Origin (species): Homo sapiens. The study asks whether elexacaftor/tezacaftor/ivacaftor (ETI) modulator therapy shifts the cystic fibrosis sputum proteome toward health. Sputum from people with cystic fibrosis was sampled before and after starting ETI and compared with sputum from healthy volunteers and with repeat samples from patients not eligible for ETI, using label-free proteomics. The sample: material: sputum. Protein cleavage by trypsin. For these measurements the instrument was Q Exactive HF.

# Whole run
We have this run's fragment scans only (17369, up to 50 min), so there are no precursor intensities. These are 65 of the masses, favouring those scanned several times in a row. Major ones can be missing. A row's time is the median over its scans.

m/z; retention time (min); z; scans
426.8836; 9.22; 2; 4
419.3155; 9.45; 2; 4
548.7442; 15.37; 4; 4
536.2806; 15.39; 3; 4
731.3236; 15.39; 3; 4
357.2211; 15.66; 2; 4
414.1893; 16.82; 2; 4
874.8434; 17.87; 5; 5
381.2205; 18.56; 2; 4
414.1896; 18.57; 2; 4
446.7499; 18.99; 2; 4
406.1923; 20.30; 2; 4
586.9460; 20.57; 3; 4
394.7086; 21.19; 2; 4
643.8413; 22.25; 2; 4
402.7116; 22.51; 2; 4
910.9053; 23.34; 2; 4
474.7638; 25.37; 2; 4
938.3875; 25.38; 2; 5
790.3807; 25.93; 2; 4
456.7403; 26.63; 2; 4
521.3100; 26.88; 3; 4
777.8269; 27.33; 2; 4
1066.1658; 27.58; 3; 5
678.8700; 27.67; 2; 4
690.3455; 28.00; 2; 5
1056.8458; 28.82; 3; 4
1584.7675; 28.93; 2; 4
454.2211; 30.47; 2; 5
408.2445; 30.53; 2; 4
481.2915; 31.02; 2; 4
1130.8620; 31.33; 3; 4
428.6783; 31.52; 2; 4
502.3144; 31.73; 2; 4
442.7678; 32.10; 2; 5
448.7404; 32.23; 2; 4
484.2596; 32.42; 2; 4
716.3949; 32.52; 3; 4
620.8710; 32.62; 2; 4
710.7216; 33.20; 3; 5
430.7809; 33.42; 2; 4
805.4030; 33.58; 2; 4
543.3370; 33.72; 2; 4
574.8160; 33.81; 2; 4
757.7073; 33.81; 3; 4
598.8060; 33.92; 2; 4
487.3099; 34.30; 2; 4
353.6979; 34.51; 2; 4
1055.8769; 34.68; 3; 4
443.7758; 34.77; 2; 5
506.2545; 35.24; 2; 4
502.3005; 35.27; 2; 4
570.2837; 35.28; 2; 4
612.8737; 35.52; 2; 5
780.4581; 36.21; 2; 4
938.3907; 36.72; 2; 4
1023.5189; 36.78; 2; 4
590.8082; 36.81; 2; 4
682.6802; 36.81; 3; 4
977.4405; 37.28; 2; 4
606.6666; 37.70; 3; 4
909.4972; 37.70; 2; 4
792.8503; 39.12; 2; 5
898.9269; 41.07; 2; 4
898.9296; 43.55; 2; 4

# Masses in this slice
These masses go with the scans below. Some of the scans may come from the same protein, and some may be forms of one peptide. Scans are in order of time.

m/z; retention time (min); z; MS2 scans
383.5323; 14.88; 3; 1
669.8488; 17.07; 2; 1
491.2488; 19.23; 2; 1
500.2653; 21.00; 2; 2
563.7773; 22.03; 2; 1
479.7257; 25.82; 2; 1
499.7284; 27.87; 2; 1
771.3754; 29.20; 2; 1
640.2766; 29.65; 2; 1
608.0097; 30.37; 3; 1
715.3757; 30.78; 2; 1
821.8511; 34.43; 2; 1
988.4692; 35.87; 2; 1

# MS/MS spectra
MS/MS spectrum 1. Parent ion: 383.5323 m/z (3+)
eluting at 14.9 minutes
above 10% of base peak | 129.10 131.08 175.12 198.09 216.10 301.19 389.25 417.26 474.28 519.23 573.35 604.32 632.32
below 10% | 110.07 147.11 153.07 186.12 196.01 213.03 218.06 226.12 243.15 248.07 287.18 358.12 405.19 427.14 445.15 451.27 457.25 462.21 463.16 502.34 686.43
Interpretation: SC(cam)GSAIVGGGKR
Estimated confidence: 0.99
Could also be: n/a
Protein: Keratin, type II cytoskeletal 4 (KRT4, P19013) (or a close relative), a common contaminant
What each peak is: {"y(1)": 175.12, "GK internal": 186.12, "GSA-H2O internal": 198.09, "GSA internal": 216.10, "C(cam)G internal": 218.06, "GGK internal": 243.15, "b(2)": 248.07, "y(6)++": 287.18, "y(4)": 417.26, "b(5)-H2O": 445.15, "y(10)++": 451.27, "y(5)-NH3": 457.25, "b(5)": 463.16, "y(5)": 474.28, "y(6)": 573.35, "y(7)": 686.43}

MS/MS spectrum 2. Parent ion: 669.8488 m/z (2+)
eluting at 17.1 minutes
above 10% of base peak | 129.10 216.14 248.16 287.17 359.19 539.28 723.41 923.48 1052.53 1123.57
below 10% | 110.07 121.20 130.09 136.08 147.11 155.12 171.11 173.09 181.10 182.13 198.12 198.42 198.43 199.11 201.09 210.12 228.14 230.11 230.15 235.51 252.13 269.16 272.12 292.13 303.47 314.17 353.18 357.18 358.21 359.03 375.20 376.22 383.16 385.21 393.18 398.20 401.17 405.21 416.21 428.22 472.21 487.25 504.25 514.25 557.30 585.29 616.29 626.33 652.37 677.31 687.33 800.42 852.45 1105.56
Interpretation: SKAEAEALYQTK
Estimated confidence: 0.99
Could also be: n/a
Protein: Keratin, type II cytoskeletal 4 (KRT4, P19013) (or a close relative), a common contaminant
What each peak is: {"y(1)-H2O": 129.10, "y(1)-NH3": 130.09, "imm. Y": 136.08, "y(1)": 147.11, "AE-CO internal": 173.09, "b(2)-H2O": 198.12, "b(2)-NH3": 199.11, "AE internal": 201.09, "b(2)": 216.14, "QT internal": 230.11, "y(2)-H2O": 230.15, "y(2)": 248.16, "b(3)-H2O": 269.16, "AEA internal": 272.12, "b(3)": 287.17, "YQ internal": 292.13, "EAL internal": 314.17, "y(3)-H2O": 358.21, "y(3)-NH3": 359.19, "y(3)": 376.22, "AEAL internal": 385.21, "YQT internal": 393.18, "b(4)-H2O": 398.20, "AEAE internal": 401.17, "LYQ internal": 405.21, "b(4)": 416.21, "b(5)": 487.25, "y(4)": 539.28, "b(6)": 616.29, "y(11)++": 626.33, "y(5)": 652.37, "b(7)": 687.33, "y(6)": 723.41, "b(8)": 800.42, "y(7)": 852.45, "y(8)": 923.48, "y(9)": 1052.53, "y(10)-H2O": 1105.56, "y(10)": 1123.57}

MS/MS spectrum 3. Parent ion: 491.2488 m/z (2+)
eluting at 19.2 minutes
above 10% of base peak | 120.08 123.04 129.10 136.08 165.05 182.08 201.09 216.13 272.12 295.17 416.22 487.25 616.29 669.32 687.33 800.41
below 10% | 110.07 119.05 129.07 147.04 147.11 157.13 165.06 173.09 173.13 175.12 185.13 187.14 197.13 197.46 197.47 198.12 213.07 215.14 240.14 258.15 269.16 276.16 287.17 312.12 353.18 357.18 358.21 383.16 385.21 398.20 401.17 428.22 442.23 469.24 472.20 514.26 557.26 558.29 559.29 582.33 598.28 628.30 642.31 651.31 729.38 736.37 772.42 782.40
Relative to scan 2, this peptide measures about 357.20 Da lighter. Recurring here: that scan's b(2), b(3), b(4), b(5), b(6), b(7) and b(8). Shifted by that mass: scan 2's y(4) to 182.08 (y(1) here), y(5) to 295.17 (y(2) here).
Interpretation: SKAEAEALY
Estimated confidence: 0.99
Could also be: n/a
Protein: Keratin, type II cytoskeletal 4 (KRT4, P19013) (or a close relative), a common contaminant
What each peak is: {"imm. Y": 136.08, "AL-CO internal": 157.13, "AE-CO internal": 173.09, "y(1)": 182.08, "AL internal": 185.13, "b(2)-H2O": 198.12, "AE internal": 201.09, "b(2)": 216.13, "b(3)-H2O": 269.16, "AEA internal": 272.12, "b(3)": 287.17, "y(2)": 295.17, "AEAL internal": 385.21, "b(4)-H2O": 398.20, "AEAE internal": 401.17, "b(4)": 416.22, "b(5)-H2O": 469.24, "b(5)": 487.25, "b(6)-H2O": 598.28, "b(6)": 616.29, "b(7)-H2O": 669.32, "b(7)": 687.33, "a(8)": 772.42, "b(8)-H2O": 782.40, "b(8)": 800.41}

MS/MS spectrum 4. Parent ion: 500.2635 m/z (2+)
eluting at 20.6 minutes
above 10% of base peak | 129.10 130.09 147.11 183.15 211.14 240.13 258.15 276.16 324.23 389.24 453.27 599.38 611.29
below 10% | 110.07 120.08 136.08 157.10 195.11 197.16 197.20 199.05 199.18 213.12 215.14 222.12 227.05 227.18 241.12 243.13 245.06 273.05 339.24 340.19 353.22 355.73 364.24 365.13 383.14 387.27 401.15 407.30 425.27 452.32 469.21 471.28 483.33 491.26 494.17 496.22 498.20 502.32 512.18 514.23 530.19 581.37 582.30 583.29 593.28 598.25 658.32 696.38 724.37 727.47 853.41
Interpretation: C(pyrocam)ELPKLEK
Estimated confidence: 0.40
Could also be: n/a
Protein: Kinesin-1 heavy chain (KIF5B, P33176) (or a close relative), if the peptide is right
What each peak is: {"y(1)-H2O": 129.10, "y(1)-NH3": 130.09, "y(1)": 147.11, "a(2)": 245.06, "y(2)-H2O": 258.15, "b(2)": 273.05, "y(2)": 276.16, "LPK internal": 339.24, "ELP internal": 340.19, "y(6)-NH3++": 355.73, "y(6)++": 364.24, "y(3)": 389.24, "LPKL internal": 452.32, "precursor-H2O++": 491.26, "a(5)": 583.29, "b(5)-H2O": 593.28, "b(5)": 611.29, "a(6)": 696.38, "b(6)": 724.37, "y(6)": 727.47, "b(7)": 853.41}

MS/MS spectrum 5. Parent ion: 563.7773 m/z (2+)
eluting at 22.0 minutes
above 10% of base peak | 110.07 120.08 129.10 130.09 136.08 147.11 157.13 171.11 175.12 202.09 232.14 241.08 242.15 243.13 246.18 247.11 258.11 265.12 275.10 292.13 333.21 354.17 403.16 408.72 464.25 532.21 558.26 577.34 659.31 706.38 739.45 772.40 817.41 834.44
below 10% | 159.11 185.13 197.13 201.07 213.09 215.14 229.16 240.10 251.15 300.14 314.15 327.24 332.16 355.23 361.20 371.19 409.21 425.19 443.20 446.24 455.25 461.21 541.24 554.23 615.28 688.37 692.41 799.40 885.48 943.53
Interpretation: EYQELMSVK
Estimated confidence: 0.99
Could also be: n/a
Protein: Keratin, type II cytoskeletal 4 (KRT4, P19013) (or a close relative), a common contaminant
What each peak is: {"y(1)-H2O": 129.10, "y(1)-NH3": 130.09, "imm. Y": 136.08, "y(1)": 147.11, "EL-CO internal": 215.14, "y(2)-NH3": 229.16, "QE-H2O internal": 240.10, "EL internal": 243.13, "y(2)": 246.18, "QE internal": 258.11, "a(2)": 265.12, "b(2)-H2O": 275.10, "YQ internal": 292.13, "LMS-H2O internal": 314.15, "LMS internal": 332.16, "y(3)": 333.21, "QEL internal": 371.19, "b(3)-H2O": 403.16, "y(7)-H2O++": 408.72, "y(7)-NH3++": 409.21, "y(4)-H2O": 446.24, "ELMS internal": 461.21, "y(4)": 464.25, "b(4)-H2O": 532.21, "y(5)": 577.34, "y(6)-H2O": 688.37, "y(6)": 706.38, "y(7)-NH3": 817.41, "y(7)": 834.44}

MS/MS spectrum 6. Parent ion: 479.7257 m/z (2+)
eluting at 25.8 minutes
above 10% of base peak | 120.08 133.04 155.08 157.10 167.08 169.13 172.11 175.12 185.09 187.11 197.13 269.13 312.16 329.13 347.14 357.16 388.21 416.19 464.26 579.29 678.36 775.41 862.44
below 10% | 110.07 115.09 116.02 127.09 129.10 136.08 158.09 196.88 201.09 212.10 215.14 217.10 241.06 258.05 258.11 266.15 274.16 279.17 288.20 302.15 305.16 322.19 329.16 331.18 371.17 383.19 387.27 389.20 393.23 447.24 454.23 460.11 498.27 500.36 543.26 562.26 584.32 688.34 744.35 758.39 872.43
Interpretation: GGPGFPVC(cam)PA
Estimated confidence: 0.75
Could also be: n/a
Protein: Keratin, type II cytoskeletal 4 (KRT4, P19013) (or a close relative), a common contaminant, if the peptide is right
What each peak is: {"imm. F": 120.08, "imm. C(cam)": 133.04, "y(2)": 187.11, "b(3)": 212.10, "b(4)": 269.13, "y(3)-H2O": 329.13, "y(3)": 347.14, "b(5)": 416.19, "y(5)": 543.26}

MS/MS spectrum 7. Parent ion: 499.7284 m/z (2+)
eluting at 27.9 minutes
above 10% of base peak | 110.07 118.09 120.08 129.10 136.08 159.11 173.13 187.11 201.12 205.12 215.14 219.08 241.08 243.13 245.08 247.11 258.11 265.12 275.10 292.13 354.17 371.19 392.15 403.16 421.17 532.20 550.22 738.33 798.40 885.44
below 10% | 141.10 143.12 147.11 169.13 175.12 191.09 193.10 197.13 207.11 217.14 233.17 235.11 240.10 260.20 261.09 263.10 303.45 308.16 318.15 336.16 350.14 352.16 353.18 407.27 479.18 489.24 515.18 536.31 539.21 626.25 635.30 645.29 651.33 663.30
Relative to scan 5, the neutral mass is about 128.10 Da lighter. Shifted by that mass: scan 5's y(2) to 118.09 (y(1) here), y(3) to 205.12 (y(2) here), y(4) to 336.16 (y(3) here).
Interpretation: EYQELMSV
Estimated confidence: 0.95
Could also be: n/a
Protein: Keratin, type II cytoskeletal 4 (KRT4, P19013) (or a close relative), a common contaminant
What each peak is: {"y(1)": 118.09, "imm. Y": 136.08, "y(2)-H2O": 187.11, "y(2)": 205.12, "a(2)": 265.12, "b(2)-H2O": 275.10, "y(3)-H2O": 318.15, "y(3)": 336.16, "QEL-H2O internal": 353.18, "QEL internal": 371.19, "b(3)-H2O": 403.16, "b(3)": 421.17, "b(4)-H2O": 532.20, "b(4)": 550.22, "a(5)": 635.30, "b(5)-H2O": 645.29, "b(5)": 663.30}

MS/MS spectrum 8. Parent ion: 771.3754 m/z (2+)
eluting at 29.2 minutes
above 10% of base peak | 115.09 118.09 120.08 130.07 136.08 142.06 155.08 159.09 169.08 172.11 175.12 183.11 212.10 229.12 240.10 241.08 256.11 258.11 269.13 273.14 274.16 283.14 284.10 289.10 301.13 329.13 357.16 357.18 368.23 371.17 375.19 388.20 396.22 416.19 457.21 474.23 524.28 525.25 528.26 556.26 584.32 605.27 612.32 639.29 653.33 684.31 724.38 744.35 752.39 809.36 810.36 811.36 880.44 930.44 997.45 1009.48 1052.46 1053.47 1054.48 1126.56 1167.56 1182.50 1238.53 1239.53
Interpretation: GGPGFPVC(cam)PAGGIQEV
Estimated confidence: 0.99
Could also be: n/a
Protein: Keratin, type II cytoskeletal 4 (KRT4, P19013) (or a close relative), a common contaminant
What each peak is: {"y(1)": 118.09, "imm. F": 120.08, "b(3)": 212.10, "y(2)-H2O": 229.12, "b(4)": 269.13, "PAGG internal": 283.14, "C(cam)PA internal": 329.13, "y(3)-H2O": 357.18, "y(3)": 375.19, "a(5)": 388.20, "PAGGI internal": 396.22, "b(5)": 416.19, "PAGGIQ internal": 524.28, "PVC(cam)PA internal": 525.25, "a(7)": 584.32, "b(7)": 612.32, "y(8)-H2O": 752.39, "y(9)": 930.44, "b(11)": 997.45, "b(12)": 1054.48, "y(11)": 1126.56, "b(13)": 1167.56}

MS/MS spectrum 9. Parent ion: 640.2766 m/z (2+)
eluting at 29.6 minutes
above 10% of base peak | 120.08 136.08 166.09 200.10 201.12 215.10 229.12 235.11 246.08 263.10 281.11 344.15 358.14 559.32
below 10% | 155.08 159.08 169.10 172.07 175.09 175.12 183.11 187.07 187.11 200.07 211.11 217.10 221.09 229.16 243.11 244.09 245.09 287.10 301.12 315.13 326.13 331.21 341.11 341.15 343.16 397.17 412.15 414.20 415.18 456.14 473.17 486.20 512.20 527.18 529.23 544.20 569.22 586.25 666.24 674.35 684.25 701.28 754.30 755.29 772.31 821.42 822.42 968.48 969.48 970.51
Interpretation: DLDANGDAQVDF
Estimated confidence: 0.99
Could also be: n/a
Protein: Protein S100-P (S100P, P25815)
What each peak is: {"imm. F": 120.08, "DA-CO internal": 159.08, "y(1)": 166.09, "NG internal": 172.07, "DA internal": 187.07, "VD-CO internal": 187.11, "AQ internal": 200.10, "a(2)": 201.12, "b(2)-H2O": 211.11, "VD internal": 215.10, "b(2)": 229.12, "ANG internal": 243.11, "GDA internal": 244.09, "y(2)-H2O": 263.10, "y(2)": 281.11, "NGD internal": 287.10, "DAN internal": 301.12, "DAQ internal": 315.13, "b(3)-H2O": 326.13, "QVD internal": 343.16, "b(3)": 344.15, "DANG internal": 358.14, "b(4)-H2O": 397.17, "LDAN internal": 414.20, "b(4)": 415.18, "b(5)-NH3": 512.20, "b(5)": 529.23, "b(6)-NH3": 569.22, "b(6)": 586.25, "b(7)-NH3": 684.25, "b(7)": 701.28, "b(8)-H2O": 754.30, "b(8)-NH3": 755.29, "b(8)": 772.31}

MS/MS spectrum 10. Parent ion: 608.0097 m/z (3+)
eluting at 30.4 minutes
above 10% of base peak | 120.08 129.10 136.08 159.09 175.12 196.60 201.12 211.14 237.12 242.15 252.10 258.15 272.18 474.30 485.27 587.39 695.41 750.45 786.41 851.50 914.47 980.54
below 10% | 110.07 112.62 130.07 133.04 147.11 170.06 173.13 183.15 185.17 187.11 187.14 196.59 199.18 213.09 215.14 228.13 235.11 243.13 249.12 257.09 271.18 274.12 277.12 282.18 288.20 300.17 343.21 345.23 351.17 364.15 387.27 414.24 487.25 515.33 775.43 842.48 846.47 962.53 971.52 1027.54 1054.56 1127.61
Interpretation: KNLEPLFETYLSVLR
Estimated confidence: 0.99
Could also be: n/a
Protein: Keratin, type II cytoskeletal 4 (KRT4, P19013) (or a close relative), a common contaminant
What each peak is: {"imm. F": 120.08, "imm. Y": 136.08, "LS-CO internal": 173.13, "y(1)": 175.12, "PL-CO internal": 183.15, "SV internal": 187.11, "LS internal": 201.12, "PL internal": 211.14, "LE-CO internal": 215.14, "NL internal": 228.13, "LE internal": 243.13, "FE-CO internal": 249.12, "y(2)-NH3": 271.18, "FE internal": 277.12, "y(2)": 288.20, "y(3)": 387.27, "y(4)": 474.30, "b(4)": 485.27, "EPLF internal": 487.25, "y(5)": 587.39, "b(6)": 695.41, "y(6)": 750.45, "b(7)": 842.48, "y(7)": 851.50, "y(8)-H2O": 962.53, "b(8)": 971.52, "y(8)": 980.54, "b(9)-H2O": 1054.56, "y(9)": 1127.61}

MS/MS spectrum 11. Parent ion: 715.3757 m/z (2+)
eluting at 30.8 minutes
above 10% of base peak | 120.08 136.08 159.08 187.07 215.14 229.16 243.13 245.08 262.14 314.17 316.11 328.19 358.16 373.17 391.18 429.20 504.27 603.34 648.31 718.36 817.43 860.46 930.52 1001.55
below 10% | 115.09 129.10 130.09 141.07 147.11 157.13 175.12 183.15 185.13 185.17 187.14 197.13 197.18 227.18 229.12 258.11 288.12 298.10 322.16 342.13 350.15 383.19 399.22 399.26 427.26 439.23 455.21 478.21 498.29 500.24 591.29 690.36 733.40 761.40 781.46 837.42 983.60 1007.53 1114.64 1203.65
Interpretation: ADELALVDVIEDK
Estimated confidence: 0.95
Could also be: n/a
Protein: L-lactate dehydrogenase A chain (LDHA, P00338) (or a close relative)
What each peak is: {"y(1)-H2O": 129.10, "y(1)-NH3": 130.09, "y(1)": 147.11, "LA-CO internal": 157.13, "a(2)": 159.08, "LA internal": 185.13, "b(2)": 187.07, "EL-CO internal": 215.14, "EL internal": 243.13, "DE internal": 245.08, "y(2)": 262.14, "a(3)": 288.12, "b(3)-H2O": 298.10, "ELA internal": 314.17, "b(3)": 316.11, "LVD internal": 328.19, "DEL internal": 358.16, "y(3)-H2O": 373.17, "y(3)": 391.18, "ALVD internal": 399.22, "ELAL internal": 427.26, "b(4)": 429.20, "b(5)": 500.24, "y(4)": 504.27, "y(5)": 603.34, "y(6)": 718.36, "y(7)": 817.43, "y(8)": 930.52, "y(9)": 1001.55, "y(10)": 1114.64}

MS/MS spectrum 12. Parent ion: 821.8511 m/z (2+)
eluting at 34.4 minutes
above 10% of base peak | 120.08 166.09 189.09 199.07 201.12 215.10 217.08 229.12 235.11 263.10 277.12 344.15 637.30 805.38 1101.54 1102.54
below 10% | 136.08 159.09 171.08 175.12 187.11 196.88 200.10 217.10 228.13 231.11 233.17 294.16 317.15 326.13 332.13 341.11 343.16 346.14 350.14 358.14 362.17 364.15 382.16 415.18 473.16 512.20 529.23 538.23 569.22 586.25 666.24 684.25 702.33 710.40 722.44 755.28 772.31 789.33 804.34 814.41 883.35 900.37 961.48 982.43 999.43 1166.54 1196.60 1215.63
Compared with scan 9, the neutral mass is about 363.15 Da heavier. Recurring here: that scan's b(2), b(3), b(4), b(5), b(6), b(8) and y(1).
Interpretation: DLDANGDAQVDFSEF
Estimated confidence: 0.99
Could also be: n/a
Protein: Protein S100-P (S100P, P25815)
What each peak is: {"imm. F": 120.08, "y(1)": 166.09, "VD-CO internal": 187.11, "SE-CO internal": 189.09, "SE-H2O internal": 199.07, "AQ internal": 200.10, "a(2)": 201.12, "VD internal": 215.10, "SE internal": 217.08, "FS-H2O internal": 217.10, "QV internal": 228.13, "b(2)": 229.12, "FS internal": 235.11, "DF internal": 263.10, "y(2)-H2O": 277.12, "b(3)-H2O": 326.13, "DFS-H2O internal": 332.13, "QVD internal": 343.16, "b(3)": 344.15, "DFS internal": 350.14, "DANG internal": 358.14, "VDF internal": 362.17, "y(3)-H2O": 364.15, "y(3)": 382.16, "b(4)": 415.18, "b(5)-NH3": 512.20, "b(5)": 529.23, "b(6)-NH3": 569.22, "b(6)": 586.25, "b(7)-NH3": 684.25, "b(8)-NH3": 755.28, "b(8)": 772.31, "b(9)-NH3": 883.35, "b(9)": 900.37, "b(10)": 999.43}

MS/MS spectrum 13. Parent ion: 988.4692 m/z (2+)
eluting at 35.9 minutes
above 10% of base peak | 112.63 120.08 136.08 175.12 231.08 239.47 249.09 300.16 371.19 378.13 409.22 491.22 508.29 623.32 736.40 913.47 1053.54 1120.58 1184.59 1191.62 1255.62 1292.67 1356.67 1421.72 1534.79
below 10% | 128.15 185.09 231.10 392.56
Interpretation: M(ox)TELETAMGM(ox)IIDVFSR
Estimated confidence: 0.90
Could also be: n/a
Protein: Protein S100-P (S100P, P25815)
What each peak is: {"imm. F": 120.08, "y(1)": 175.12, "b(2)-CH4SO": 185.09, "b(2)-H2O": 231.08, "TE internal": 231.10, "b(2)": 249.09, "b(3)": 378.13, "y(3)": 409.22, "b(4)": 491.22, "y(4)": 508.29, "y(5)": 623.32, "y(6)": 736.40, "y(9)": 1053.54, "y(10)-CH4SO": 1120.58, "y(10)": 1184.59, "y(11)-CH4SO": 1191.62, "y(11)": 1255.62, "y(12)-CH4SO": 1292.67, "y(12)": 1356.67, "y(14)-CH4SO": 1534.79}

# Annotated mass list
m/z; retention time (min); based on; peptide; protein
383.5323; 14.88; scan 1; SC(cam)GSAIVGGGKR; KRT4 (or a close relative), a contaminant
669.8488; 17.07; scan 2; SKAEAEALYQTK; KRT4 (or a close relative), a contaminant
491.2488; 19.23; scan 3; SKAEAEALY; KRT4 (or a close relative), a contaminant
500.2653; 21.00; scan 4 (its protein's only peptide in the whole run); C(pyrocam)ELPKLEK (only a guess); KIF5B (or a close relative), if the peptide is right (rests on one peptide)
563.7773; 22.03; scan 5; EYQELMSVK; KRT4 (or a close relative), a contaminant
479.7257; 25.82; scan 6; GGPGFPVC(cam)PA (uncertain); KRT4 (or a close relative), a contaminant, if the peptide is right
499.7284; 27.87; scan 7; EYQELMSV; KRT4 (or a close relative), a contaminant
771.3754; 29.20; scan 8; GGPGFPVC(cam)PAGGIQEV; KRT4 (or a close relative), a contaminant
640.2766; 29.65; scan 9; DLDANGDAQVDF; S100P
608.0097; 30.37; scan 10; KNLEPLFETYLSVLR; KRT4 (or a close relative), a contaminant
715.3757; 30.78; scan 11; ADELALVDVIEDK; LDHA (or a close relative)
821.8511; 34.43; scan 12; DLDANGDAQVDFSEF; S100P
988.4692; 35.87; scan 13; M(ox)TELETAMGM(ox)IIDVFSR; S100P

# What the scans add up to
- Scans 1, 2, 3, 5, 7, 8 and 10: 7 peptides of Keratin, type II cytoskeletal 4 (KRT4, P19013), a common contaminant. These scans cover residues 16-27, 97-112, 182-196, 322-333 and 421-429 of its 520 residues. 4 of the peptides could also come from a close relative. Scan 6 may belong here too.
- Scans 9, 12 and 13: 3 peptides of Protein S100-P (S100P, P25815). These scans cover residues 1-17 and 60-74 of its 95 residues.